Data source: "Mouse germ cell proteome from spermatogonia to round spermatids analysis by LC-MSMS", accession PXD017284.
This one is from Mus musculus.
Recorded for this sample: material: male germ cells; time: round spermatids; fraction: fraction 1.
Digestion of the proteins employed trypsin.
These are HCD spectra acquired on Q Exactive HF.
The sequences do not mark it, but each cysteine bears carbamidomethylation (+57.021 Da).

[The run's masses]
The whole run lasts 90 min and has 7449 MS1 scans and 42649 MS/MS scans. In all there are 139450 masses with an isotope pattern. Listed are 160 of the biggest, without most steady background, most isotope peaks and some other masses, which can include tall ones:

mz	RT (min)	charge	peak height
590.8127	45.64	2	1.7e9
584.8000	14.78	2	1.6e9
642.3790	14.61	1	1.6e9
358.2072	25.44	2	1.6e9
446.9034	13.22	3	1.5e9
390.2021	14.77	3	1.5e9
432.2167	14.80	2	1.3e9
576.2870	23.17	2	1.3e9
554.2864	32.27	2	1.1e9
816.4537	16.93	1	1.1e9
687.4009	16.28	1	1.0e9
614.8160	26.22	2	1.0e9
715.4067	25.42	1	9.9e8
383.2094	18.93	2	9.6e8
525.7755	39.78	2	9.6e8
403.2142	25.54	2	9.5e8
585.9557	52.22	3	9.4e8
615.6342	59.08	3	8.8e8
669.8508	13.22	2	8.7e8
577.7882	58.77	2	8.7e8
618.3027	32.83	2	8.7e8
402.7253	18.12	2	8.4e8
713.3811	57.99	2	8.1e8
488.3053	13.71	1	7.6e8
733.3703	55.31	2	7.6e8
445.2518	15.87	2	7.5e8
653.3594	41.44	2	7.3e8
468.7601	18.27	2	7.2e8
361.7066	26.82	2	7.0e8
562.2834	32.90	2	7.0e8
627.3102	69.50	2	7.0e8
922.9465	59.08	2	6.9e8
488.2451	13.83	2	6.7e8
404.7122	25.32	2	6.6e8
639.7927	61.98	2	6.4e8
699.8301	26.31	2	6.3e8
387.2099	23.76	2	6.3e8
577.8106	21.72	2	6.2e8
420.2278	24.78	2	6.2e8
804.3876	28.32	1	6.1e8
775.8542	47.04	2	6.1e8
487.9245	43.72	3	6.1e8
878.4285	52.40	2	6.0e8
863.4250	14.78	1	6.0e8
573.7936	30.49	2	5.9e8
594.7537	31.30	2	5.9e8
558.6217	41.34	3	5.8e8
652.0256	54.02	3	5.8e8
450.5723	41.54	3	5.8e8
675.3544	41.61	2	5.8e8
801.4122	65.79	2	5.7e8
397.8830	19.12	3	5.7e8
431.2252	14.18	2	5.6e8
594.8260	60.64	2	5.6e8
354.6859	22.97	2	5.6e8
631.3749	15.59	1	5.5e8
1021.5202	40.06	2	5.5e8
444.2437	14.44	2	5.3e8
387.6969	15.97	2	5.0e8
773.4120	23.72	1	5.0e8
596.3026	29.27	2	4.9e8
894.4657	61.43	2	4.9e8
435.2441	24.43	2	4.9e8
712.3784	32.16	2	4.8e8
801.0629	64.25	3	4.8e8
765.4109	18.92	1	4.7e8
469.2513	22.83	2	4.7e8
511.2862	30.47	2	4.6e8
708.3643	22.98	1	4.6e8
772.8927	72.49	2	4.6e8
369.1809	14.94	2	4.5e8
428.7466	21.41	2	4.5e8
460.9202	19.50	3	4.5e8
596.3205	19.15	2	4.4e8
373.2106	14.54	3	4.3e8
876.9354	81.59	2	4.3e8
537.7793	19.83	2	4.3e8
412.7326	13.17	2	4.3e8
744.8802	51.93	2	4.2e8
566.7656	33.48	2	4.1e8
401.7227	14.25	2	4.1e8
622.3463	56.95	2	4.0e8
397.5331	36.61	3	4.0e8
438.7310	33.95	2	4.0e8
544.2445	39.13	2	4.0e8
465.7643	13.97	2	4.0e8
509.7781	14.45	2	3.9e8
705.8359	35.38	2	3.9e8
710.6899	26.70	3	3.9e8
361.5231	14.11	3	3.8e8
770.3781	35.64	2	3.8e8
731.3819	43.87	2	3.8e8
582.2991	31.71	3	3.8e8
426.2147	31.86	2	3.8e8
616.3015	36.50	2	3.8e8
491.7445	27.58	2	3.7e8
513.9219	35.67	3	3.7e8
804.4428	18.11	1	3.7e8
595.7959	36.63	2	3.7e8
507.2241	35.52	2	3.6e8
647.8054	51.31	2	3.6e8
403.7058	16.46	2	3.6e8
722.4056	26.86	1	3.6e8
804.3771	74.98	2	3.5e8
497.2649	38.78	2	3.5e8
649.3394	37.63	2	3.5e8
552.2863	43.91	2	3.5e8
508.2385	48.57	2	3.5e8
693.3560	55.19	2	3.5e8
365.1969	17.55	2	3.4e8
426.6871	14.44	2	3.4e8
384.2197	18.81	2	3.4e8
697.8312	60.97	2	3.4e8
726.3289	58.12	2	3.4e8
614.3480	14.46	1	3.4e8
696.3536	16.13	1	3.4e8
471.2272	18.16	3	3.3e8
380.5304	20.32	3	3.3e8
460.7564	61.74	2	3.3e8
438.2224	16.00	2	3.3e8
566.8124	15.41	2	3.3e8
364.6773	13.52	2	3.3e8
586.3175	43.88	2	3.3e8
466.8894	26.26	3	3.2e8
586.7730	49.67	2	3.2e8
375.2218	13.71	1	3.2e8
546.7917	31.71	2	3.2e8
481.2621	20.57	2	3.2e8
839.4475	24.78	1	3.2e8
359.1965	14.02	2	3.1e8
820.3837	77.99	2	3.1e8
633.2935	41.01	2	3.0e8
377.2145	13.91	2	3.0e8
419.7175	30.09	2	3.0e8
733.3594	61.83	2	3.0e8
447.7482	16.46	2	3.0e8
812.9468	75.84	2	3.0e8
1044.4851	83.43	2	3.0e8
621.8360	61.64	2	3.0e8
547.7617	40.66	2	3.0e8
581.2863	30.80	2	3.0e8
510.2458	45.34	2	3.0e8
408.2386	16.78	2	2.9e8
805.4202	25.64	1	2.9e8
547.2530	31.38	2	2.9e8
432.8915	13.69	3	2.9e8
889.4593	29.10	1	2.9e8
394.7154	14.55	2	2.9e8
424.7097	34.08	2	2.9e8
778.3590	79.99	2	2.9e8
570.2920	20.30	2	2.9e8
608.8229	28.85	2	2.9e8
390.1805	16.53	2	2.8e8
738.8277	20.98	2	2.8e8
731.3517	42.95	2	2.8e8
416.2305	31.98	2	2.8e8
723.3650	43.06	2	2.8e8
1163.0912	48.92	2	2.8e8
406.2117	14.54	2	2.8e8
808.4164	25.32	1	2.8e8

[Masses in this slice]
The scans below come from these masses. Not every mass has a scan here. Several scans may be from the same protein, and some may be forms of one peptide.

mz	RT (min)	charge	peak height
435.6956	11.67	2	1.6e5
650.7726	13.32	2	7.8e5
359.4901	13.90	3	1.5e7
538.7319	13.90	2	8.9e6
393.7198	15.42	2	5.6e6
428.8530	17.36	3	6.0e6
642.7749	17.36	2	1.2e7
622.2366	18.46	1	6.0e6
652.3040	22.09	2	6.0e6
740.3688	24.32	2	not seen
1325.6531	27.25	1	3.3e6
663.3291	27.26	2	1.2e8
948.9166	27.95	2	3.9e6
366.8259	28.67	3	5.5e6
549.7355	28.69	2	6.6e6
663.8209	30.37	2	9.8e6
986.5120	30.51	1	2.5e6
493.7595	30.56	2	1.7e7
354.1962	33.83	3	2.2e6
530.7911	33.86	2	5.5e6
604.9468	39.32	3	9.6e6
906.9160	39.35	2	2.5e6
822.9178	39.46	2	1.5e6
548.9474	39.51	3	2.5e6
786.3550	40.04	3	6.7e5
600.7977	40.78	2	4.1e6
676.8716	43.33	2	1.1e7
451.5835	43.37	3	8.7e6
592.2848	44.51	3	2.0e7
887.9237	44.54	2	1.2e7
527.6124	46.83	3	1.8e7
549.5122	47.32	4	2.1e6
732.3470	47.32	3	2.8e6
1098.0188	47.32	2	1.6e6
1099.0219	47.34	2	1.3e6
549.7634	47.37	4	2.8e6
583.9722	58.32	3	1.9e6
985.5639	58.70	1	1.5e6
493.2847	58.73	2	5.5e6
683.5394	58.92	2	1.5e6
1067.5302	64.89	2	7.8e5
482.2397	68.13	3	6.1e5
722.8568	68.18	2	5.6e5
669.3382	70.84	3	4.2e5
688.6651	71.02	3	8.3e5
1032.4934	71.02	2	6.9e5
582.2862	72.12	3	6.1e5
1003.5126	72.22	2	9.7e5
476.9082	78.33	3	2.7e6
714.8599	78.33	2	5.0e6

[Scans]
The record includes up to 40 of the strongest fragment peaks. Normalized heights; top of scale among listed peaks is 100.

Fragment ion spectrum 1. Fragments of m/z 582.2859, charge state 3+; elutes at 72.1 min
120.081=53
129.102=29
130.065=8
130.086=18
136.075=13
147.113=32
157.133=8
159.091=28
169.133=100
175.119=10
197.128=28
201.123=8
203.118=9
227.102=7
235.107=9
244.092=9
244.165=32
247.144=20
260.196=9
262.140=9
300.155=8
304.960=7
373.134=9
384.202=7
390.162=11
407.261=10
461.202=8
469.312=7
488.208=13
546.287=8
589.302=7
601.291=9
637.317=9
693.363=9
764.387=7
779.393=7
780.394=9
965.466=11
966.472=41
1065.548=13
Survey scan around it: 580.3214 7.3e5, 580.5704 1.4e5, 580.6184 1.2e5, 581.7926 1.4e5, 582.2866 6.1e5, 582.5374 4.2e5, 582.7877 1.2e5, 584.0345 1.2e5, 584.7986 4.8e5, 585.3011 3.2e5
Ion assignments: 120.081 [imm. F]; 175.119 [y1]; 262.140 [b5²⁺]; 546.287 [y4]; 693.363 [y5]; 764.387 [y6]
Putative IDs:
* GHQLSTLDEAFEELR: 90%
From: Tripartite motif-containing 44 (Trim44, Q4KMS1)

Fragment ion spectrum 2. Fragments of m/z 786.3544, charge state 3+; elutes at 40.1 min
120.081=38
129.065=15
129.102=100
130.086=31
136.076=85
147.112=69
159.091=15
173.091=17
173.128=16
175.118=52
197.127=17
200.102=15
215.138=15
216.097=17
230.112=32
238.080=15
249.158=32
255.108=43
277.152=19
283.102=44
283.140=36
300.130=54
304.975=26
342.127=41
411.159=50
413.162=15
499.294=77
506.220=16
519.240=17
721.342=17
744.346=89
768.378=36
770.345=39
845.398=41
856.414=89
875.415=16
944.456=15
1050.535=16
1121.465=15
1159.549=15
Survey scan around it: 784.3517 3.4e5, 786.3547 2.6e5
Ion assignments: 120.081 [imm. F]; 129.102 [y1-H2O]; 130.086 [y1-NH3]; 147.112 [y1]; 255.108 [a4]; 283.102 [b4]; 283.140 [internal GQP]; 300.130 [internal GGGQ]; 411.159 [b5]; 506.220 [internal PSSFS]; 519.240 [y4]; 721.342 [y13²⁺]; 744.346 [y6]; 845.398 [y7]; 944.456 [y8]; 1159.549 [y10]
Putative IDs:
* (pyro)-QGGGQPSSFSPGQSQVTPQDQEK: 90%
From: Cleavage stimulation factor subunit 2 tau variant (Cstf2t, Q8C7E9)

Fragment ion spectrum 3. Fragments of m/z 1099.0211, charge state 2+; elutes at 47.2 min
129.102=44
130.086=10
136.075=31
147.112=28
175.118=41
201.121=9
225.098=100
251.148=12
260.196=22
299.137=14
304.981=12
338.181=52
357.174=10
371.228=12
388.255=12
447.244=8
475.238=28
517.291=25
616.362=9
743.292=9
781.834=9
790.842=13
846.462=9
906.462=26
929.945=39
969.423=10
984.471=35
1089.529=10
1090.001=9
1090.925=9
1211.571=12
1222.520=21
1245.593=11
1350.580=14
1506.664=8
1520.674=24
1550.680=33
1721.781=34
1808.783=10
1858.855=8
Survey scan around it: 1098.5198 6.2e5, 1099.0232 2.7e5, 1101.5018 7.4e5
Ion assignments: 129.102 [y1-H2O]; 130.086 [y1-NH3]; 147.112 [y1]; 225.098 [b2]; 251.148 [internal HI]; 260.196 [y2]; 338.181 [b3]; 357.174 [internal VEQ]; 371.228 [y3-NH3]; 388.255 [y3]; 447.244 [a4]; 475.238 [b4]; 517.291 [y4]; 616.362 [y5]; 781.834 [b13-H2O²⁺]; 790.842 [b13²⁺]; 846.462 [y7]; 929.945 [y15²⁺]; 1089.529 [precursor-H2O²⁺]; 1090.001 [precursor-NH3²⁺]; 1222.520 [b10]; 1350.580 [b11]; 1721.781 [y14]; 1808.783 [b15]; 1858.855 [y15]
Putative IDs:
* SHIHSQ(deam)CEELQTEVEQLK selected as M+1: 80%
* SHIHSQCEELQ(deam)TEVEQLK selected as M+1: 10%
From: MORC family CW-type zinc finger protein 3 (Morc3, F7BJB9)

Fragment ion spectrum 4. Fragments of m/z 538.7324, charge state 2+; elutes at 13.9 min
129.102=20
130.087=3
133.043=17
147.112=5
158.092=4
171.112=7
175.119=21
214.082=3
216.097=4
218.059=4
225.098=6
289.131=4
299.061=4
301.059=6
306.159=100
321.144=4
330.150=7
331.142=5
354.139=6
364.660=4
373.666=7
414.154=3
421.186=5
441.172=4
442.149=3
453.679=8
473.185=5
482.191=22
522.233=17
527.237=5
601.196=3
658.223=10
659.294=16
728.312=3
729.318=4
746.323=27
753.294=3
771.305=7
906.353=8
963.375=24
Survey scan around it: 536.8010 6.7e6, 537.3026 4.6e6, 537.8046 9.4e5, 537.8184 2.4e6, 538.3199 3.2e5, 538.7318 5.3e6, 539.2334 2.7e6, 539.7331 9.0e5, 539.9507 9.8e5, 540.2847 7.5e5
Ion assignments: 133.043 [imm. C(cam)]; 158.092 [y1-NH3]; 171.112 [b2]; 175.119 [y1]; 218.059 [internal GC]; 225.098 [internal SH]; 289.131 [y2-NH3]; 306.159 [y2]; 321.144 [y5-H2O²⁺]; 330.150 [y5²⁺]; 331.142 [b3]; 354.139 [internal HTD]; 364.660 [y6-H2O²⁺]; 373.666 [y6²⁺]; 421.186 [y3]; 441.172 [internal SHTD]; 442.149 [internal GCSH]; 453.679 [y7²⁺]; 473.185 [y8-H2O²⁺]; 482.191 [y8²⁺]; 522.233 [y4]; 659.294 [y5]; 728.312 [y6-H2O]; 746.323 [y6]; 753.294 [b7-H2O]; 771.305 [b7]; 906.353 [y7]; 963.375 [y8]
Putative IDs:
* IGCSHTDMR: 99%
From: E3 SUMO-protein ligase NSE2 (Nsmce2, Q91VT1)

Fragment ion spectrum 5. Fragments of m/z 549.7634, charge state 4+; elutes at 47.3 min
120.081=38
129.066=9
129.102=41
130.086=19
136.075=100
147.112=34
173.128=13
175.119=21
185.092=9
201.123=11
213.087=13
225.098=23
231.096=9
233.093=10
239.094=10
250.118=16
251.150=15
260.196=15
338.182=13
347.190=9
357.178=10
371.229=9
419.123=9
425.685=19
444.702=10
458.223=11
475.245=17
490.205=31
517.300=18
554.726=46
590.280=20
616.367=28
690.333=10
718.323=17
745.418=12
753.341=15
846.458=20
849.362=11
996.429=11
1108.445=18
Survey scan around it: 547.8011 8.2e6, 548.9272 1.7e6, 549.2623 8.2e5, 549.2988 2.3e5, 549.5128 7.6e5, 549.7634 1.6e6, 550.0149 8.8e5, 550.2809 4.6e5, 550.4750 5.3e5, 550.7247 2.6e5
Ion assignments: 129.102 [y1-H2O]; 130.086 [y1-NH3]; 147.112 [y1]; 213.087 [internal TE-H2O]; 225.098 [b2]; 231.096 [internal TE]; 251.150 [internal HI]; 260.196 [y2]; 338.182 [b3]; 357.178 [internal VEQ]; 371.229 [y3-NH3]; 419.123 [internal CEE]; 425.685 [b7²⁺]; 458.223 [internal QTEV]; 475.245 [b4]; 490.205 [b8²⁺]; 517.300 [y4]; 554.726 [b9²⁺]; 616.367 [y5]; 690.333 [b6]; 745.418 [y6]; 846.458 [y7]; 1108.445 [b9]
Putative IDs:
* SHIHSQCEELQTEVEQLK selected as M+1: 99%
From: MORC family CW-type zinc finger protein 3 (Morc3, F7BJB9)

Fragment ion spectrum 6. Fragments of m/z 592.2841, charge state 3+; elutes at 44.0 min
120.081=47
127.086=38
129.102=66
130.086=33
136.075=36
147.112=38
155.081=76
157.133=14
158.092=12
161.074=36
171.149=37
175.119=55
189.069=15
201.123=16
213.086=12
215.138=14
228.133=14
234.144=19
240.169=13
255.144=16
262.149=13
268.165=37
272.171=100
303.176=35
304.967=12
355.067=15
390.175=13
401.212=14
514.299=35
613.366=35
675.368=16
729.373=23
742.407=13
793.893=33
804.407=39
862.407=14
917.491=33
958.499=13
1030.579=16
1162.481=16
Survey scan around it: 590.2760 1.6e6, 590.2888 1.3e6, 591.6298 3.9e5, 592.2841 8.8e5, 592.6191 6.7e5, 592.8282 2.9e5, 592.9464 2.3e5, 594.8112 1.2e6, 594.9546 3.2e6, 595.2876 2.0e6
Ion assignments: 158.092 [y1-NH3]; 161.074 [a2]; 175.119 [y1]; 189.069 [b2]; 255.144 [y2-NH3]; 272.171 [y2]; 401.212 [y3]; 514.299 [y4]; 613.366 [y5]; 729.373 [y12²⁺]; 742.407 [y6]; 793.893 [y13²⁺]; 1162.481 [b10]
Putative IDs:
* GMETRPMETEVLEPR: 99%
From: Cleavage stimulation factor subunit 2 tau variant (Cstf2t, Q8C7E9)
Likely also present: GPLLEEQALSK (2+), giving 147.112 [y1]; 155.081 [b2]; 234.144 [y2]; 268.165 [b3]; 675.368 [y6]; 804.407 [y7]; 917.491 [y8]; 1030.579 [y9]

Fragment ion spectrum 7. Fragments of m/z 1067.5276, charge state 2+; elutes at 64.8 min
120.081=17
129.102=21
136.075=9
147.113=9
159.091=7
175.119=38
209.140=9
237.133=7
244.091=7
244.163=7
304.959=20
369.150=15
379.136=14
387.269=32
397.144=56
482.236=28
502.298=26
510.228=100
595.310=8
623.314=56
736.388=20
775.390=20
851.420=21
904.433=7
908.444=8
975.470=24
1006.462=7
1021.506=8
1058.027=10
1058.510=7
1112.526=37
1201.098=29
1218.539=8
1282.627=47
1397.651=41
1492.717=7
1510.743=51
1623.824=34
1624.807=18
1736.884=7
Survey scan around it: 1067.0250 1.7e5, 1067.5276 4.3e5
Ion assignments: 175.119 [y1]; 369.150 [a4]; 379.136 [b4-H2O]; 387.269 [y3]; 397.144 [b4]; 482.236 [a5]; 502.298 [y4]; 510.228 [b5]; 623.314 [b6]; 736.388 [b7]; 775.390 [y7]; 851.420 [b8]; 904.433 [y8]; 908.444 [b9]; 975.470 [y9]; 1058.027 [precursor-H2O²⁺]; 1058.510 [precursor-NH3²⁺]; 1112.526 [y10]; 1282.627 [y12]; 1397.651 [y13]; 1510.743 [y14]; 1623.824 [y15]
Putative IDs:
* DGSHLIIDGLHAEASDDLVR selected as M+1: 99%
From: Mitochondrial intermediate peptidase (Mipep, A6H611)

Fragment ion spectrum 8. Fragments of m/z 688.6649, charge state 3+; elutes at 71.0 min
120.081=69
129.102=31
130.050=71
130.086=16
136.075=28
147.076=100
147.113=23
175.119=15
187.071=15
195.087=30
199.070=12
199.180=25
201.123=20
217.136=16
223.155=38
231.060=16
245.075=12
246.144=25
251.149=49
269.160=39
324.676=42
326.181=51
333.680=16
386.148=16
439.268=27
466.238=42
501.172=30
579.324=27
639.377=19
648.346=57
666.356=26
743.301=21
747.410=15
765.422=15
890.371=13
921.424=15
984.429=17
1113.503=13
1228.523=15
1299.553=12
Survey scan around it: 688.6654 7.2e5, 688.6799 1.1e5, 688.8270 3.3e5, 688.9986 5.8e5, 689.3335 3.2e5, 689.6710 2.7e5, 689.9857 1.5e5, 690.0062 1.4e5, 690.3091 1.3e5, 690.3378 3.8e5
Ion assignments: 187.071 [internal AD]; 195.087 [internal GH]; 201.123 [internal IS]; 223.155 [a2]; 231.060 [internal DD]; 245.075 [internal DE]; 251.149 [b2]; 269.160 [y2]; 324.676 [b6-H2O²⁺]; 326.181 [y3]; 333.680 [b6²⁺]; 439.268 [y4]; 466.238 [b4]; 579.324 [b5]; 639.377 [y6]; 648.346 [b6-H2O]; 666.356 [b6]; 747.410 [b7-H2O]; 765.422 [b7]; 1113.503 [y10]; 1228.523 [y11]; 1299.553 [y12]
Putative IDs:
* HISQISVADDDDESLLGHL: 99%
From: Adenosine 5'-monophosphoramidase HINT1 (Hint1, P70349)

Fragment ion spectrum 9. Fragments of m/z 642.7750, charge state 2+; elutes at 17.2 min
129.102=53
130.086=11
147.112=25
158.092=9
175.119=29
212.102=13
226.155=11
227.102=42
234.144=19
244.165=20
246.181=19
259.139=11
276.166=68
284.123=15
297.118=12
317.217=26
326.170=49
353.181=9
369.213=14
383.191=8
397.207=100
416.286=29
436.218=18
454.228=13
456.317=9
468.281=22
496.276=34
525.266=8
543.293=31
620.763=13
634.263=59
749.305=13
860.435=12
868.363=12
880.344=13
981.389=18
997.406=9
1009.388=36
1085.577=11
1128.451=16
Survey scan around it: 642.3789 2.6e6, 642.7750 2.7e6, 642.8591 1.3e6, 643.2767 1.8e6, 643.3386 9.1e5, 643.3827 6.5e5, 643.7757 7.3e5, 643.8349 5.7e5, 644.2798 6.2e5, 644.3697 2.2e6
Ion assignments: 158.092 [y1-NH3]; 175.119 [y1]; 259.139 [y2-NH3]; 276.166 [y2]; 634.263 [precursor-NH3²⁺]; 749.305 [b6]; 868.363 [y7]; 880.344 [b7]; 981.389 [a8]; 997.406 [y8]; 1009.388 [b8]; 1128.451 [y9]
Putative IDs:
* RMETCAMETR: 99%
From: Cleavage stimulation factor subunit 2 tau variant (Cstf2t, Q8C7E9)

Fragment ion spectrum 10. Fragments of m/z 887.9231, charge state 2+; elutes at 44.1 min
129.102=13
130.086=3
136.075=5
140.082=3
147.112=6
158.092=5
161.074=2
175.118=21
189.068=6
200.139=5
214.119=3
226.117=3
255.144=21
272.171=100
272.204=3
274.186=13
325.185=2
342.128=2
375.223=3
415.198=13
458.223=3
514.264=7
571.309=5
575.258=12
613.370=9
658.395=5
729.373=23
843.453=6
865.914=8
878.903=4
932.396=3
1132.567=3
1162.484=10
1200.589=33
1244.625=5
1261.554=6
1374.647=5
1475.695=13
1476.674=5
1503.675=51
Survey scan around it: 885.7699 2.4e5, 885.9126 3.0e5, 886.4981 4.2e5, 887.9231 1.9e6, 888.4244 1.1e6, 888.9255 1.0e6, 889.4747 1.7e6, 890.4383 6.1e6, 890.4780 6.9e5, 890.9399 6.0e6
The same neutral mass as scan 6, at another charge and at about the same time. Recurring here: that scan's b2, b10, y1, y2, y5 and y12²⁺.
Ion assignments: 158.092 [y1-NH3]; 161.074 [a2]; 175.118 [y1]; 189.068 [b2]; 255.144 [y2-NH3]; 272.171 [y2]; 575.258 [b5]; 613.370 [y5]; 729.373 [y12²⁺]; 843.453 [y7]; 932.396 [b8]; 1162.484 [b10]; 1200.589 [y10]; 1261.554 [b11]; 1374.647 [b12]; 1503.675 [b13]
Putative IDs:
* GMETRPMETEVLEPR: 99%
From: Cleavage stimulation factor subunit 2 tau variant (Cstf2t, Q8C7E9)

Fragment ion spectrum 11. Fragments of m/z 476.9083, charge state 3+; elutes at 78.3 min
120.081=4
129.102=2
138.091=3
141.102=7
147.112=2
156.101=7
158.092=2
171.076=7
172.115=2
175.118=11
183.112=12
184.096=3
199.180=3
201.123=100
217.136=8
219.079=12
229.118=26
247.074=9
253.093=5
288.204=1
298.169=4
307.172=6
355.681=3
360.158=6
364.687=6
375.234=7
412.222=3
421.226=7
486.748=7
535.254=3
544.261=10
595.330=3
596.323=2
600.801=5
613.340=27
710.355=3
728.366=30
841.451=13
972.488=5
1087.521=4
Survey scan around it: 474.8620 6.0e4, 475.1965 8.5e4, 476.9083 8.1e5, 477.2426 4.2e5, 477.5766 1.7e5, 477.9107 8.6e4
Ion assignments: 158.092 [y1-NH3]; 175.118 [y1]; 201.123 [a2]; 219.079 [internal DM-CO]; 229.118 [b2]; 247.074 [internal DM]; 253.093 [internal DH]; 288.204 [y2]; 298.169 [y5-H2O²⁺]; 307.172 [y5²⁺]; 355.681 [y6-H2O²⁺]; 360.158 [internal LDM]; 364.687 [y6²⁺]; 375.234 [y3]; 412.222 [y7-H2O²⁺]; 421.226 [y7²⁺]; 486.748 [y8²⁺]; 535.254 [y9-H2O²⁺]; 544.261 [y9²⁺]; 595.330 [y5-H2O]; 600.801 [y10²⁺]; 613.340 [y5]; 710.355 [y6-H2O]; 728.366 [y6]; 841.451 [y7]; 972.488 [y8]; 1087.521 [y9]
Putative IDs:
* DLLDMIDHTSIR: 99%
From: Uncharacterized protein C3orf62 homolog (Q9D9C7)

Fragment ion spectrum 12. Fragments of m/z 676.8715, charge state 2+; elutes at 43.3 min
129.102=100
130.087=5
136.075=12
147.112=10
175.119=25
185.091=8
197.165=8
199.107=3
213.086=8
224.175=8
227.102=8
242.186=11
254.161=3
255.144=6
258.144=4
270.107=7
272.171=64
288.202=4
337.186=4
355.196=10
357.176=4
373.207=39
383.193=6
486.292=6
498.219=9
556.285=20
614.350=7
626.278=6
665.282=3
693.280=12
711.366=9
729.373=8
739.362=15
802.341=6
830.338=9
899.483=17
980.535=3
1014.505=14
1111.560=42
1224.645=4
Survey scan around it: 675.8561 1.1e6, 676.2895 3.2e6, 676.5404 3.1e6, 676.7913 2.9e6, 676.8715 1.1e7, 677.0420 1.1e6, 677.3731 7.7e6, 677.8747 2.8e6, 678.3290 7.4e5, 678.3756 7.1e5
Ion assignments: 129.102 [y1-H2O]; 130.087 [y1-NH3]; 147.112 [y1]; 224.175 [b2-H2O]; 242.186 [b2]; 258.144 [y2-H2O]; 270.107 [internal PDG]; 355.196 [y3-H2O]; 357.176 [internal IDQ]; 373.207 [y3]; 383.193 [internal LPDG]; 486.292 [y4]; 498.219 [internal PDGID]; 556.285 [y10²⁺]; 614.350 [y5]; 626.278 [internal PDGIDQ]; 711.366 [y6-H2O]; 729.373 [y6]; 899.483 [y8]; 980.535 [b9]; 1014.505 [y9]; 1111.560 [y10]; 1224.645 [y11]
Putative IDs:
* KLPDGIDQLPEK: 99%
From: MORC family CW-type zinc finger protein 3 (Morc3, F7BJB9)

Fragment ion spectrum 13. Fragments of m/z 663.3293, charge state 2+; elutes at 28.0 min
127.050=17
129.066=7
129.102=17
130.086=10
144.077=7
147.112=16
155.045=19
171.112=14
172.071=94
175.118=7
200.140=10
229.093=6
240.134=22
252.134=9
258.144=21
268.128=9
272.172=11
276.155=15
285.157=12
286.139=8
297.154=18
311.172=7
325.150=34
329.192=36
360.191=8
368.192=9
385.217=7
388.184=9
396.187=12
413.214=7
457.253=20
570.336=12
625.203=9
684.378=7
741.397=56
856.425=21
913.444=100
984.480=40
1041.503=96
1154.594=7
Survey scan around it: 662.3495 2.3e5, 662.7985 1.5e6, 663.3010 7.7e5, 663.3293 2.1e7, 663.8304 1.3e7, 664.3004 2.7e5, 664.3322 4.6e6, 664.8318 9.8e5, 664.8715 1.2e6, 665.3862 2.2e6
Ion assignments: 144.077 [a3]; 172.071 [b3]; 175.118 [y1]; 272.172 [y2]; 285.157 [b4]; 329.192 [y3]; 413.214 [internal QGVQ]; 856.425 [y9]; 984.480 [y10]; 1041.503 [y11]; 1154.594 [y12]
Putative IDs:
* GGGLGQGVQGDAGPR: 95%
From: WW domain-containing protein (Yap1, Q3U046)

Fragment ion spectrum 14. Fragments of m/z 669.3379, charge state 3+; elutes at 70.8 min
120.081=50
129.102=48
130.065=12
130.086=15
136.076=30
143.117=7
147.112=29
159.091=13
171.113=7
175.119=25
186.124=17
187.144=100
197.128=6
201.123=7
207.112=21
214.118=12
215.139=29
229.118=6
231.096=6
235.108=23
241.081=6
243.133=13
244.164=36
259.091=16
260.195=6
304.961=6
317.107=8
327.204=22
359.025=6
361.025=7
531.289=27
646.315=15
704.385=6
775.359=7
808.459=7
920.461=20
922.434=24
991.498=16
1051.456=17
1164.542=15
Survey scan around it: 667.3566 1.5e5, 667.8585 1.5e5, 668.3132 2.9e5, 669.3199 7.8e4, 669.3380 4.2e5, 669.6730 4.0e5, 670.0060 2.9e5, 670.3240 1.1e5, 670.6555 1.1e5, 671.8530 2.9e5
Ion assignments: 120.081 [imm. F]; 175.119 [y1]; 186.124 [internal GK]; 187.144 [a2]; 197.128 [b2-H2O]; 215.139 [b2]; 231.096 [internal EE-CO]; 241.081 [internal EE-H2O]; 243.133 [internal IE]; 259.091 [internal EE]; 531.289 [y4]; 646.315 [y5]; 775.359 [y6]; 922.434 [y7]; 1164.542 [y9]
Putative IDs:
* TIEELAGKLEFEN(deam)ELNR: 95%
From: Uncharacterized protein C3orf62 homolog (Q9D9C7)

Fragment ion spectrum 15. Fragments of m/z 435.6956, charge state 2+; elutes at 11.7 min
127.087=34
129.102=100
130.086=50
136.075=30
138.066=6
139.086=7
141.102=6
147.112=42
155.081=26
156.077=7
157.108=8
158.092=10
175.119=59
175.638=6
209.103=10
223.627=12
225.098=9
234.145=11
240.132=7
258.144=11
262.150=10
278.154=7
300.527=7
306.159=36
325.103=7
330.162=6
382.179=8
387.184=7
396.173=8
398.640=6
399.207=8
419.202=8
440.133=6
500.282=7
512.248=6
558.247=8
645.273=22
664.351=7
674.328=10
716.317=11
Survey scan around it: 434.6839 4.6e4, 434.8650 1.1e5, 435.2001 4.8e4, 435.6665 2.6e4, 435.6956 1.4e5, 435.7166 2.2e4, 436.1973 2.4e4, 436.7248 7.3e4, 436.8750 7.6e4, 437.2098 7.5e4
Ion assignments: 127.087 [a2]; 155.081 [b2]; 157.108 [y1-H2O]; 158.092 [y1-NH3]; 175.119 [y1]; 306.159 [y2]; 558.247 [y4]; 645.273 [y5]; 716.317 [y6]
Putative IDs:
* GPASHDMR: 99%
From: Cleavage stimulation factor subunit 2 tau variant (Cstf2t, Q8C7E9)

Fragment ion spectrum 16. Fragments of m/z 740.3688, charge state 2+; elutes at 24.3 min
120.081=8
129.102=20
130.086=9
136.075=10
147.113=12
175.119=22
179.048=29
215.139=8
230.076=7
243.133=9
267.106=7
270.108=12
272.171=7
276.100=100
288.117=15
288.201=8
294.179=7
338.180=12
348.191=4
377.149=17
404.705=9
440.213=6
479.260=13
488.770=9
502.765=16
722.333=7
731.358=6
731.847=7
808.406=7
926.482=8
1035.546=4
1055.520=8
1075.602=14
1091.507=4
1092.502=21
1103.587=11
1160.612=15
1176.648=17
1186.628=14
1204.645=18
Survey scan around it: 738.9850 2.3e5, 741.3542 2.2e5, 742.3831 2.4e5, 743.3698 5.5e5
Ion assignments: 179.048 [y1]; 215.139 [internal EL-CO]; 243.133 [internal EL]; 276.100 [y2]; 377.149 [y3]; 404.705 [b7²⁺]; 502.765 [b9²⁺]; 808.406 [b7]; 1075.602 [a10]; 1103.587 [b10]; 1176.648 [a11]; 1186.628 [b11-H2O]; 1204.645 [b11]
Putative IDs:
* RELHGQSPVVTPC: 85%
From: Cleavage and polyadenylation specificity factor subunit 6 (Cpsf6, Q6NVF9)

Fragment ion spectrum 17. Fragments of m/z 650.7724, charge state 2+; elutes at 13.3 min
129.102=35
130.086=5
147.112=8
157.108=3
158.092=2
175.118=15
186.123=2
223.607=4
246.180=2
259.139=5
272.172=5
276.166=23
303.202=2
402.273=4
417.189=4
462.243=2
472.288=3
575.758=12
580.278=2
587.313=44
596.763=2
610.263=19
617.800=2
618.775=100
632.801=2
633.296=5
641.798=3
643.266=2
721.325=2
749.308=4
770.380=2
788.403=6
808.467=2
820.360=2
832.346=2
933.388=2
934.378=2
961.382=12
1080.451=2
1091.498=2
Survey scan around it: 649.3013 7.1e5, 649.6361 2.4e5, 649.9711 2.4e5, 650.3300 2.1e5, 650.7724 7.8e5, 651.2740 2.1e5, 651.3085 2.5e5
Against scan 9, this peptide measures about 15.99 Da heavier. Recurring here: scan 9's b6, y1 and y2.
Ion assignments: 157.108 [y1-H2O]; 158.092 [y1-NH3]; 175.118 [y1]; 259.139 [y2-NH3]; 276.166 [y2]; 417.189 [b3]; 618.775 [precursor-CH4SO²⁺]; 749.308 [b6]; 820.360 [y7-CH4SO]; 832.346 [b7-CH4SO]; 961.382 [b8-CH4SO]; 1080.451 [y9-CH4SO]
Putative IDs:
* RMETCAM(ox)ETR: 90%
From: Cleavage stimulation factor subunit 2 tau variant (Cstf2t, Q8C7E9)

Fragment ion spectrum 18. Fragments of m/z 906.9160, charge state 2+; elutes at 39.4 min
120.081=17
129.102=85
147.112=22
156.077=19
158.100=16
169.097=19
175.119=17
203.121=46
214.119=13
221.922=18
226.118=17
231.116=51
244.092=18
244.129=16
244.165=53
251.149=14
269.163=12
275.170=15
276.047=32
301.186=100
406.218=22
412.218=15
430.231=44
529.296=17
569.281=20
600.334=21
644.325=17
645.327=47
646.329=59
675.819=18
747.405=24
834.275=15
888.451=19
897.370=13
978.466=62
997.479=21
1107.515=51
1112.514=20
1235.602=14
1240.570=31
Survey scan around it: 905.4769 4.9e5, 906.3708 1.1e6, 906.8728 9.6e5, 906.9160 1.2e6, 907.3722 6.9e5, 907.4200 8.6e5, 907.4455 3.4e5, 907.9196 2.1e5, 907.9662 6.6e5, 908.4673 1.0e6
Ion assignments: 156.077 [y1]; 203.121 [a2]; 231.116 [b2]; 244.092 [internal GAD]; 251.149 [y2-H2O]; 269.163 [y2]; 406.218 [y3]; 569.281 [y4]; 997.479 [y9]; 1112.514 [y10]; 1240.570 [y12]
Putative IDs:
* MVVNEGADGGQSVYHIH: 99%
From: Adenosine 5'-monophosphoramidase HINT1 (Hint1, P70349)

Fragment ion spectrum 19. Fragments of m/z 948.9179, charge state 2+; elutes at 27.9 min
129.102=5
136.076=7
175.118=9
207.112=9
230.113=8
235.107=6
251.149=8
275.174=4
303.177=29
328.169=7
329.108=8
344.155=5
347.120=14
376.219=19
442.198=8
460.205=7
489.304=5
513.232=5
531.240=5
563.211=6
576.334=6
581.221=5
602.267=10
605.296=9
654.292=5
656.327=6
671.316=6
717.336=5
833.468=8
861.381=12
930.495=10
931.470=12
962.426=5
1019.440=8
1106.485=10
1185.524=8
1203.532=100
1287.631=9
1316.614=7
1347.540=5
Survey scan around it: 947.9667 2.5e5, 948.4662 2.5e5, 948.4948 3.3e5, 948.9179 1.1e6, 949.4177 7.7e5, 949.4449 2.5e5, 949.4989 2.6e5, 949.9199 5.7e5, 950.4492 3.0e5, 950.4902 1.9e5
Ion assignments: 136.076 [imm. Y]; 175.118 [y1]; 207.112 [a2]; 235.107 [b2]; 303.177 [y3]; 347.120 [internal SGSD]; 563.211 [b6-H2O]; 581.221 [b6]; 602.267 [y15²⁺]; 861.381 [y11]; 962.426 [y12]; 1019.440 [y13]; 1106.485 [y14]; 1185.524 [y15-H2O]; 1203.532 [y15]; 1316.614 [y16]
Putative IDs:
* AYSGSDLPSGTGSGGGGADGAR: 90%
From: E3 ubiquitin-protein ligase ZNRF2 (Znrf2, Q71FD5)

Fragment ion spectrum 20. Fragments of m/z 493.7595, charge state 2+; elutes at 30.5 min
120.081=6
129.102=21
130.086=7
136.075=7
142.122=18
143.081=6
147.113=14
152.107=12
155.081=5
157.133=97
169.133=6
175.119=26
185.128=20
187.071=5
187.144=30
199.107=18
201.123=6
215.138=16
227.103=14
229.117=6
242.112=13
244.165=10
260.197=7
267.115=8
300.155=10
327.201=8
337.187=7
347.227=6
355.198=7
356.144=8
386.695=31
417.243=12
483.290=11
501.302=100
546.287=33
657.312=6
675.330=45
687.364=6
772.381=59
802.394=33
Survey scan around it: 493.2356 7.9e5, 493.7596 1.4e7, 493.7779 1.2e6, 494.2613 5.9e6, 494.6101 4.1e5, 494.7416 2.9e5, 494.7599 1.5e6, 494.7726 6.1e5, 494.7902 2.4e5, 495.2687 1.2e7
Ion assignments: 129.102 [y1-H2O]; 130.086 [y1-NH3]; 147.113 [y1]; 155.081 [internal PG]; 157.133 [a2]; 185.128 [b2]; 187.071 [internal DA]; 201.123 [internal SL]; 229.117 [internal LD]; 242.112 [internal PGS]; 260.197 [y2]; 300.155 [b3]; 347.227 [y3]; 355.198 [internal PGSL]; 483.290 [y5-H2O]; 501.302 [y5]; 687.364 [y7]; 802.394 [y8]
Putative IDs:
* ALDADPGSLK: 99%
From: Uncharacterized protein C3orf62 homolog (Q9D9C7)

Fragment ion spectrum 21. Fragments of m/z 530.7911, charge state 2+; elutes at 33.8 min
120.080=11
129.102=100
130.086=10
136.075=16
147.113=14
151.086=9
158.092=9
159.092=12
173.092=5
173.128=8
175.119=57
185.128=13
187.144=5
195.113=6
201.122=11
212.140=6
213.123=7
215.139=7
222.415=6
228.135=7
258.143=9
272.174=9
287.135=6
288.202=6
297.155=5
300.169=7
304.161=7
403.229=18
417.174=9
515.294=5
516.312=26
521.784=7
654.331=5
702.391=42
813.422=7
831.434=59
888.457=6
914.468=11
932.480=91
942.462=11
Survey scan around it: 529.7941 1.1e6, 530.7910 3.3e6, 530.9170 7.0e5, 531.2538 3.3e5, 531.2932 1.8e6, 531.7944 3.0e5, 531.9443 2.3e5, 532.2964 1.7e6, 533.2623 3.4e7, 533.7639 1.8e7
Ion assignments: 158.092 [y1-NH3]; 159.092 [imm. W]; 175.119 [y1]; 212.140 [b2-H2O]; 213.123 [b2-NH3]; 272.174 [internal WL-CO]; 287.135 [y2-NH3]; 300.169 [internal WL]; 304.161 [y2]; 403.229 [y3]; 417.174 [internal TEW]; 516.312 [y4]; 521.784 [precursor-H2O²⁺]; 702.391 [y5]; 813.422 [y6-H2O]; 831.434 [y6]; 914.468 [y7-H2O]; 932.480 [y7]
Putative IDs:
* KTEWLVER: 99%
From: Mitochondrial intermediate peptidase (Mipep, A6H611)

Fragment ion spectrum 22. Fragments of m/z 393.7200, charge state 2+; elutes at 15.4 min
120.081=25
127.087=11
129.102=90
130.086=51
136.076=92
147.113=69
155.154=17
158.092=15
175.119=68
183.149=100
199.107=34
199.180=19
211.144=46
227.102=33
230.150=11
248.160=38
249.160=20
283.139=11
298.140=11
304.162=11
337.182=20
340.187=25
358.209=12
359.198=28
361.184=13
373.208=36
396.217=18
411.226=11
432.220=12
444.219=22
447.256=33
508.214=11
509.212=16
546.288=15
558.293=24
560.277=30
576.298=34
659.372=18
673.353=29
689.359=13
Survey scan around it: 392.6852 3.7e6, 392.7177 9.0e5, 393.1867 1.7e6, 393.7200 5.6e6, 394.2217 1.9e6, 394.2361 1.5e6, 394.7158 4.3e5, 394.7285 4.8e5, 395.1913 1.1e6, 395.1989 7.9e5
Ion assignments: 129.102 [y1-H2O]; 130.086 [y1-NH3]; 147.113 [y1]; 183.149 [a2]; 199.107 [internal PE-CO]; 211.144 [b2]; 227.102 [internal PE]; 298.140 [internal PEA]; 337.182 [y7²⁺]; 340.187 [b3]; 358.209 [y4-H2O]; 411.226 [b4]; 447.256 [y5]; 558.293 [y6-H2O]; 576.298 [y6]; 673.353 [y7]
Putative IDs:
* LPEAATGK: 75%
* IPEGDKK: 5%
The evidence is split between these peptides.
From: E3 ubiquitin-protein ligase MARCHF11 (Marchf11, Q8CBH7), if the peptide is right

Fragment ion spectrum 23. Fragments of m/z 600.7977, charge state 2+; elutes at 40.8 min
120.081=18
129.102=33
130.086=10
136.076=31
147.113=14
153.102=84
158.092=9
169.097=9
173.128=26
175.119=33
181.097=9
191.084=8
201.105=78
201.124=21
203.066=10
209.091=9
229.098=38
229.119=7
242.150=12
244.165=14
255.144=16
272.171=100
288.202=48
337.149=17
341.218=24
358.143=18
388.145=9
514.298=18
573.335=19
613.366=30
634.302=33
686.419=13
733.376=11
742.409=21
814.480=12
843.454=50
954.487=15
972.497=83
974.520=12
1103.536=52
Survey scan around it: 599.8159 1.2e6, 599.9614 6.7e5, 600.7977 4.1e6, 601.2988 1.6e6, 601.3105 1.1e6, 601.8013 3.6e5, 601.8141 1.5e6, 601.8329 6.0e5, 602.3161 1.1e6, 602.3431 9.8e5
Against scan 6, this peptide measures about 574.25 Da lighter. Recurring here: that scan's y1, y2, y4, y5 and y6.
Ion assignments: 158.092 [y1-NH3]; 175.119 [y1]; 201.105 [a2]; 201.124 [internal EV-CO]; 229.098 [b2]; 229.119 [internal EV]; 255.144 [y2-NH3]; 272.171 [y2]; 358.143 [b3]; 514.298 [y4]; 613.366 [y5]; 742.409 [y6]; 843.454 [y7]; 954.487 [y8-H2O]; 972.497 [y8]; 1103.536 [y9]
Putative IDs:
* PMETEVLEPR: 99%
From: Cleavage stimulation factor subunit 2 tau variant (Cstf2t, Q8C7E9)

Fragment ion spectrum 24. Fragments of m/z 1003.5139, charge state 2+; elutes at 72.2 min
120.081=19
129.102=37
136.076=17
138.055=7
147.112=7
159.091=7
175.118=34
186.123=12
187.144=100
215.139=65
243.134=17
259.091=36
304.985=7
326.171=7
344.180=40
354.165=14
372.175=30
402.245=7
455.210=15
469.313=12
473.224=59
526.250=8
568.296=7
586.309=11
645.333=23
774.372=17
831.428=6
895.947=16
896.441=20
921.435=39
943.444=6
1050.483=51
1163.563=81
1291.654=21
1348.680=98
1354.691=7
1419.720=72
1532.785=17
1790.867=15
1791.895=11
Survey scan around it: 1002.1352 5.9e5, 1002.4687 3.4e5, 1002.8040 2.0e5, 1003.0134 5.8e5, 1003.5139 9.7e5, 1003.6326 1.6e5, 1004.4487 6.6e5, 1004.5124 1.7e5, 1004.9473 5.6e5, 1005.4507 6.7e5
Ion assignments: 120.081 [imm. F]; 175.118 [y1]; 186.123 [internal GK]; 187.144 [a2]; 215.139 [b2]; 243.134 [internal IE]; 259.091 [internal EE]; 326.171 [b3-H2O]; 344.180 [b3]; 354.165 [internal IEE-H2O]; 372.175 [internal IEE]; 402.245 [y3]; 455.210 [b4-H2O]; 473.224 [b4]; 568.296 [b5-H2O]; 586.309 [b5]; 645.333 [y5]; 774.372 [y6]; 831.428 [y14²⁺]; 895.947 [y15²⁺]; 896.441 [y15²⁺+i]; 921.435 [y7]; 1050.483 [y8]; 1163.563 [y9]; 1291.654 [y10]; 1348.680 [y11]; 1419.720 [y12]; 1532.785 [y13]; 1790.867 [y15]
Putative IDs:
* TIEELAGKLEFENELNR selected as M+1: 99%
From: Uncharacterized protein C3orf62 homolog (Q9D9C7)

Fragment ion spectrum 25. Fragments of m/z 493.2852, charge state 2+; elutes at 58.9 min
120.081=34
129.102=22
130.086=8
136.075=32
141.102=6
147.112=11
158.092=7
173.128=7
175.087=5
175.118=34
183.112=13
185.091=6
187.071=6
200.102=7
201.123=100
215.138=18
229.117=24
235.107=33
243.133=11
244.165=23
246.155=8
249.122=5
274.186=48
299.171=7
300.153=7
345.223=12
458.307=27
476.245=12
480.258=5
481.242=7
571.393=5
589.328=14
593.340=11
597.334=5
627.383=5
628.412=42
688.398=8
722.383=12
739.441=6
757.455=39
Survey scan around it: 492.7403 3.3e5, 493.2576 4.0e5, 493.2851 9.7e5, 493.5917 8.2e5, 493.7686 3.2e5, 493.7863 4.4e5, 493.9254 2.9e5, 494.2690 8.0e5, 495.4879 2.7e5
Ion assignments: 158.092 [y1-NH3]; 175.118 [y1]; 187.071 [internal EG]; 201.123 [a2]; 215.138 [internal LE-CO]; 229.117 [b2]; 243.133 [internal LE]; 246.155 [y2]; 300.153 [internal LEG]; 345.223 [y3]; 458.307 [y4]; 571.393 [y5]; 628.412 [y6]; 739.441 [y7-H2O]; 757.455 [y7]
Putative IDs:
* DLEGIIVAR: 99%
From: Transmembrane and coiled-coil domain-containing protein 2 (Tmco2, P0C1V4)

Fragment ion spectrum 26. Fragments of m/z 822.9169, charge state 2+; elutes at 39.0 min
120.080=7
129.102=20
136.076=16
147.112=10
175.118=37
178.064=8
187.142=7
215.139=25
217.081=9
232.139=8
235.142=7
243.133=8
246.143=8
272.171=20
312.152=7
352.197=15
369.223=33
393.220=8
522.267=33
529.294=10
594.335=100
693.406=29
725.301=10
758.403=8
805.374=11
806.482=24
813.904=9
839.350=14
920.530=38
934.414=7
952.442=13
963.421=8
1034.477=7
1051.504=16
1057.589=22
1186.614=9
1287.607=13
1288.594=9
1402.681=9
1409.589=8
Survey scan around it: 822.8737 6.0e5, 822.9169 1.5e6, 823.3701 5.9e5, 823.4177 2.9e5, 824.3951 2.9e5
Ion assignments: 175.118 [y1]; 215.139 [a2]; 217.081 [internal SE]; 243.133 [b2]; 272.171 [y2]; 312.152 [b3-H2O]; 352.197 [y3-NH3]; 369.223 [y3]; 529.294 [y9²⁺]; 594.335 [y5]; 693.406 [y6]; 725.301 [b6]; 758.403 [y13²⁺]; 806.482 [y7]; 813.904 [precursor-H2O²⁺]; 839.350 [b7]; 920.530 [y8]; 934.414 [b8-H2O]; 952.442 [b8]; 1034.477 [b9-NH3]; 1051.504 [b9]; 1057.589 [y9]; 1186.614 [y10]
Putative IDs:
* EISEEHNLVPQPPR: 99%
From: DNA polymerase delta subunit 2 (Pold2, O35654)

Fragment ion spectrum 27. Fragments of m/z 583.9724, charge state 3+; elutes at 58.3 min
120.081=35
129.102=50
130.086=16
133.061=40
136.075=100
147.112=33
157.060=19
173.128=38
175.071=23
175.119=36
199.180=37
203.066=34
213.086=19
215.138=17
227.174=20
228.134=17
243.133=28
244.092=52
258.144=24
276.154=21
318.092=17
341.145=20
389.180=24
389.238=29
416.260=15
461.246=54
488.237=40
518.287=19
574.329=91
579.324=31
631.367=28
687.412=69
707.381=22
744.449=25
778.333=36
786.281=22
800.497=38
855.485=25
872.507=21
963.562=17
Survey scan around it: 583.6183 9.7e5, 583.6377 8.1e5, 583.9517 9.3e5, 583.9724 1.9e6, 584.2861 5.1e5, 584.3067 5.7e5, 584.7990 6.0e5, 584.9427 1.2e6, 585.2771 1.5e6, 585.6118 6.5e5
Ion assignments: 129.102 [y1-H2O]; 130.086 [y1-NH3]; 136.075 [imm. Y]; 147.112 [y1]; 244.092 [b2]; 258.144 [y2-H2O]; 276.154 [y2]; 389.238 [y3]; 518.287 [y4]; 631.367 [y5]; 744.449 [y6]; 778.333 [b6]; 855.485 [y7-NH3]; 872.507 [y7]
Putative IDs:
* DQYKNEVQLLEIEK selected as M+1: 99%
From: MORC family CW-type zinc finger protein 3 (Morc3, F7BJB9)

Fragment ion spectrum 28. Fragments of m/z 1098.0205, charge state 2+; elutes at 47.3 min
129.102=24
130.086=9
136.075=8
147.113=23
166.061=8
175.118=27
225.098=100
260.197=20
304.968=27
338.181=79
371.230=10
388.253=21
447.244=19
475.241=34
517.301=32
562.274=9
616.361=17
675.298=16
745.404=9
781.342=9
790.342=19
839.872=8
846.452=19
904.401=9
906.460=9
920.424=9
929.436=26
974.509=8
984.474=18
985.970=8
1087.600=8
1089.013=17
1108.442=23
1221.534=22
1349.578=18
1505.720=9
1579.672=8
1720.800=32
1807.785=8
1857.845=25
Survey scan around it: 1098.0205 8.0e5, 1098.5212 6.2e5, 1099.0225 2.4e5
Ion assignments: 129.102 [y1-H2O]; 130.086 [y1-NH3]; 147.113 [y1]; 225.098 [b2]; 260.197 [y2]; 338.181 [b3]; 371.230 [y3-NH3]; 388.253 [y3]; 447.244 [a4]; 475.241 [b4]; 517.301 [y4]; 562.274 [b5]; 616.361 [y5]; 675.298 [b11²⁺]; 745.404 [y6]; 781.342 [b13-H2O²⁺]; 790.342 [b13²⁺]; 839.872 [b14²⁺]; 846.452 [y7]; 904.401 [b15²⁺]; 920.424 [y15-H2O²⁺]; 929.436 [y15²⁺]; 974.509 [y8]; 985.970 [y16²⁺]; 1087.600 [y9]; 1089.013 [precursor-H2O²⁺]; 1108.442 [b9]; 1221.534 [b10]; 1349.578 [b11]; 1505.720 [y12]; 1579.672 [b13]; 1720.800 [y14]; 1807.785 [b15]; 1857.845 [y15]
Putative IDs:
* SHIHSQCEELQTEVEQLK: 99%
From: MORC family CW-type zinc finger protein 3 (Morc3, F7BJB9)

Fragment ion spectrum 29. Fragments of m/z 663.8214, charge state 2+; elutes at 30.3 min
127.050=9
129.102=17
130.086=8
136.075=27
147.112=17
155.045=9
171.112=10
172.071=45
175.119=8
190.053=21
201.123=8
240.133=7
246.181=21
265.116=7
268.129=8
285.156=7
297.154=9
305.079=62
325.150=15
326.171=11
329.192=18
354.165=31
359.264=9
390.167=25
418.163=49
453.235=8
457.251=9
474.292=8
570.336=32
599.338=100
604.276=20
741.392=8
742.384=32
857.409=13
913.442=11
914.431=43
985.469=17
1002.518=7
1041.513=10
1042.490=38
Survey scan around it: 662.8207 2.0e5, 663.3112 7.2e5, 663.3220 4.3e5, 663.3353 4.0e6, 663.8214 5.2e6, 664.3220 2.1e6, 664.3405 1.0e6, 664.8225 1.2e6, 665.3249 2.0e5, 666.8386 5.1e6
Against scan 13, this peptide measures about 0.98 Da heavier. Recurring here: that scan's b3, b4, y1 and y3. Moved by the same mass: that scan's y9 to 857.409, y10 to 985.469, y11 to 1042.490.
Ion assignments: 172.071 [b3]; 175.119 [y1]; 285.156 [b4]; 329.192 [y3]; 857.409 [y9]; 985.469 [y10]; 1042.490 [y11]
Putative IDs:
* GGGLGQGVQ(deam)GDAGPR: 80%
From: WW domain-containing protein (Yap1, Q3U046), if the peptide is right

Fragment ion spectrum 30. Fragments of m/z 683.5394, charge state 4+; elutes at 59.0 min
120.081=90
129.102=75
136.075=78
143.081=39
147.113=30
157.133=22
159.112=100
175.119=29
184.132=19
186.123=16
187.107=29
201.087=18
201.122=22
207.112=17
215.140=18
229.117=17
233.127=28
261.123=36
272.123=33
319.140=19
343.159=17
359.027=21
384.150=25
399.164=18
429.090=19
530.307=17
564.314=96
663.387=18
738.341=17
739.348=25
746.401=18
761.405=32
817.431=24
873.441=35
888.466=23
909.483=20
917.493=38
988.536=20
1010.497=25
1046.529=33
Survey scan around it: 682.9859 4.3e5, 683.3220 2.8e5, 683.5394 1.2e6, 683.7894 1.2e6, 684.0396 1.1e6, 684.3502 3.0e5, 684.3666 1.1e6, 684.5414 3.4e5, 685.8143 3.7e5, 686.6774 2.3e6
Ion assignments: nothing assigned
Putative IDs: no reliable match

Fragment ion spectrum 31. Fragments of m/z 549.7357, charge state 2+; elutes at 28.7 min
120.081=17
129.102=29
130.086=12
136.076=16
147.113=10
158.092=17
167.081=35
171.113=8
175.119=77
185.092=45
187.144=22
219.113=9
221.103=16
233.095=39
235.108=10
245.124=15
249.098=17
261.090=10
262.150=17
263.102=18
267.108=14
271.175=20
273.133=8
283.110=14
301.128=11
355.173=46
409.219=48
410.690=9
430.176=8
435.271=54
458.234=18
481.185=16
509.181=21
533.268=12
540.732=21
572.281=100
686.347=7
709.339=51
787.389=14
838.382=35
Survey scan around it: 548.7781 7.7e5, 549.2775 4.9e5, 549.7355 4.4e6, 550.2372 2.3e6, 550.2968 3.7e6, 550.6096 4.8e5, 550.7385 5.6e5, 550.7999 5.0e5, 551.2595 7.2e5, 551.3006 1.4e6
Ion assignments: 120.081 [imm. F]; 136.076 [imm. Y]; 158.092 [y1-NH3]; 175.119 [y1]; 233.095 [a2]; 235.108 [internal FS]; 245.124 [y2-NH3]; 249.098 [internal EH-H2O]; 261.090 [b2]; 262.150 [y2]; 267.108 [internal EH]; 273.133 [internal HY-CO]; 301.128 [internal HY]; 355.173 [y5²⁺]; 409.219 [y3]; 410.690 [y6-H2O²⁺]; 509.181 [b4-H2O]; 540.732 [precursor-H2O²⁺]; 572.281 [y4]; 709.339 [y5]; 838.382 [y6]
Putative IDs:
* EMEHYFSR: 99%
From: Phosphoacetylglucosamine mutase (Pgm3, Q9CYR6)

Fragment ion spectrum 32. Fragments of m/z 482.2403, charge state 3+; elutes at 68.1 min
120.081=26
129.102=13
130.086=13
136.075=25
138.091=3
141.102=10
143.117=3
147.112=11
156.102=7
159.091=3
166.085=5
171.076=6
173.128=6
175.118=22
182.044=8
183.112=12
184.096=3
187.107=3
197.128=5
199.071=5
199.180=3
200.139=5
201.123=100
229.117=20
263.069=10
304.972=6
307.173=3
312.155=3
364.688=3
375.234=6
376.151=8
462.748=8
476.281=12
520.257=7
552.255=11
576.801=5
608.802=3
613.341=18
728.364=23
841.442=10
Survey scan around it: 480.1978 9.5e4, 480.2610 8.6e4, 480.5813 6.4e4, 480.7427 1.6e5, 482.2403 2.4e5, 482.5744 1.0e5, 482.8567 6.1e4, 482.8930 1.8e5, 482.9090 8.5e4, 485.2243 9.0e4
Against scan 11, this peptide measures about 16.00 Da heavier. Recurring here: that scan's b2, y1, y3, y5, y5²⁺, y6, y6²⁺ and y7. Moved by the same mass, divided by the ion's charge: that scan's y9²⁺ to 552.255, y10²⁺ to 608.802.
Ion assignments: 175.118 [y1]; 201.123 [a2]; 229.117 [b2]; 263.069 [internal DM(ox)]; 307.173 [y5²⁺]; 364.688 [y6²⁺]; 375.234 [y3]; 376.151 [internal LDM(ox)]; 476.281 [y4]; 520.257 [y9-CH4SO²⁺]; 552.255 [y9²⁺]; 576.801 [y10-CH4SO²⁺]; 608.802 [y10²⁺]; 613.341 [y5]; 728.364 [y6]; 841.442 [y7]
Putative IDs:
* DLLDM(ox)IDHTSIR: 99%
From: Uncharacterized protein C3orf62 homolog (Q9D9C7)

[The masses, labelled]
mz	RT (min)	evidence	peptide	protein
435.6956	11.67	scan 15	GPASHDMR	Cstf2t
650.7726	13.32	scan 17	RMETCAM(ox)ETR	Cstf2t
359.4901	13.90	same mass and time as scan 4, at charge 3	IGCSHTDMR	Nsmce2
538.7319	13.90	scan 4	IGCSHTDMR	Nsmce2
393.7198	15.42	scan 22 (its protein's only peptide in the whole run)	LPEAATGK (uncertain)	Marchf11, if the peptide is right (rests on one peptide)
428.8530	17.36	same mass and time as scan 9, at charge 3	RMETCAMETR	Cstf2t
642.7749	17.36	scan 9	RMETCAMETR	Cstf2t
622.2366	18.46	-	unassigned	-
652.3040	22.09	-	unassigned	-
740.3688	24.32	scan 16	RELHGQSPVVTPC	Cpsf6
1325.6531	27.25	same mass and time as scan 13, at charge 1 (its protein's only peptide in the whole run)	GGGLGQGVQGDAGPR	Yap1 (rests on one peptide)
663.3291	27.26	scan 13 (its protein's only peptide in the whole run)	GGGLGQGVQGDAGPR	Yap1 (rests on one peptide)
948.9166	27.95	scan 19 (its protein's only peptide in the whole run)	AYSGSDLPSGTGSGGGGADGAR	Znrf2 (rests on one peptide)
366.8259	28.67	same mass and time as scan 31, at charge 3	EMEHYFSR	Pgm3
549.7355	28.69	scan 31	EMEHYFSR	Pgm3
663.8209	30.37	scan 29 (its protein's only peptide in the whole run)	GGGLGQGVQ(deam)GDAGPR (uncertain)	Yap1, if the peptide is right (rests on one peptide)
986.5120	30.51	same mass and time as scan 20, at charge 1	ALDADPGSLK	Uncharacterized protein C3orf62 homolog (Q9D9C7)
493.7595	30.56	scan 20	ALDADPGSLK	Uncharacterized protein C3orf62 homolog (Q9D9C7)
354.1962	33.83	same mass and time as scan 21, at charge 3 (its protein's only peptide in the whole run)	KTEWLVER	Mipep (rests on one peptide)
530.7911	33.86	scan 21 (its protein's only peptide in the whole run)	KTEWLVER	Mipep (rests on one peptide)
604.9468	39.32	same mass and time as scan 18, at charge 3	MVVNEGADGGQSVYHIH	Hint1
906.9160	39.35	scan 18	MVVNEGADGGQSVYHIH	Hint1
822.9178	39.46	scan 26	EISEEHNLVPQPPR	Pold2
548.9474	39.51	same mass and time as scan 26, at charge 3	EISEEHNLVPQPPR	Pold2
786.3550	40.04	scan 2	(pyro)-QGGGQPSSFSPGQSQVTPQDQEK	Cstf2t
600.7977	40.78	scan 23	PMETEVLEPR	Cstf2t
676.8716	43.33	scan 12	KLPDGIDQLPEK	Morc3
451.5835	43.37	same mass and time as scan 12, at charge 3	KLPDGIDQLPEK	Morc3
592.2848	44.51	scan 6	GMETRPMETEVLEPR	Cstf2t
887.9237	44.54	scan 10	GMETRPMETEVLEPR	Cstf2t
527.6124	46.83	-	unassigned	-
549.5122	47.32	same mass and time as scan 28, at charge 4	SHIHSQCEELQTEVEQLK	Morc3
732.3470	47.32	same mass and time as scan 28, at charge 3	SHIHSQCEELQTEVEQLK	Morc3
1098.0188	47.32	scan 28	SHIHSQCEELQTEVEQLK	Morc3
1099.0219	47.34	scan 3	SHIHSQ(deam)CEELQTEVEQLK selected as M+1 (uncertain)	Morc3
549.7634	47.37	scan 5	SHIHSQCEELQTEVEQLK selected as M+1	Morc3
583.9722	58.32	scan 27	DQYKNEVQLLEIEK selected as M+1	Morc3
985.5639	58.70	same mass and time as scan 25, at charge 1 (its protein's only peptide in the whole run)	DLEGIIVAR	Tmco2 (rests on one peptide)
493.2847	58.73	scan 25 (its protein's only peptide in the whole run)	DLEGIIVAR	Tmco2 (rests on one peptide)
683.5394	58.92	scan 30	unassigned	-
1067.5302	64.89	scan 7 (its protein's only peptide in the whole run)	DGSHLIIDGLHAEASDDLVR selected as M+1	Mipep (rests on one peptide)
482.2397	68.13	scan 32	DLLDM(ox)IDHTSIR	Uncharacterized protein C3orf62 homolog (Q9D9C7)
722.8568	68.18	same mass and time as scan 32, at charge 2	DLLDM(ox)IDHTSIR	Uncharacterized protein C3orf62 homolog (Q9D9C7)
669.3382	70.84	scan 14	TIEELAGKLEFEN(deam)ELNR	Uncharacterized protein C3orf62 homolog (Q9D9C7)
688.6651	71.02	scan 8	HISQISVADDDDESLLGHL	Hint1
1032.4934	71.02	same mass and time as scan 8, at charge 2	HISQISVADDDDESLLGHL	Hint1
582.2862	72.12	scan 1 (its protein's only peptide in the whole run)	GHQLSTLDEAFEELR	Trim44 (rests on one peptide)
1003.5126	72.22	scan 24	TIEELAGKLEFENELNR selected as M+1	Uncharacterized protein C3orf62 homolog (Q9D9C7)
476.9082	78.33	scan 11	DLLDMIDHTSIR	Uncharacterized protein C3orf62 homolog (Q9D9C7)
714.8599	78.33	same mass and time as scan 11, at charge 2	DLLDMIDHTSIR	Uncharacterized protein C3orf62 homolog (Q9D9C7)

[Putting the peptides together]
- Scans 2, 6, 9, 10, 15, 17 and 23: 5 peptides of Cleavage stimulation factor subunit 2 tau variant (Cstf2t, Q8C7E9). These scans cover residues 383-390, 427-441, 446-455 and 570-592 of its 632 residues.
- Scans 3, 5, 12, 27 and 28: 3 peptides of MORC family CW-type zinc finger protein 3 (Morc3, F7BJB9). These scans cover residues 421-432 and 834-865 of its 942 residues.
- Scans 7 and 21: 2 peptides of Mitochondrial intermediate peptidase (Mipep, A6H611). These scans cover residues 85-92 and 243-262 of its 711 residues.
- Scans 8 and 18: 2 peptides of Adenosine 5'-monophosphoramidase HINT1 (Hint1, P70349). These scans cover residues 59-77 and 96-112 of its 126 residues.
- Scans 11, 14, 20, 24 and 32: 3 peptides of Uncharacterized protein C3orf62 homolog (Q9D9C7). These scans cover residues 159-187 and 213-222 of its 252 residues.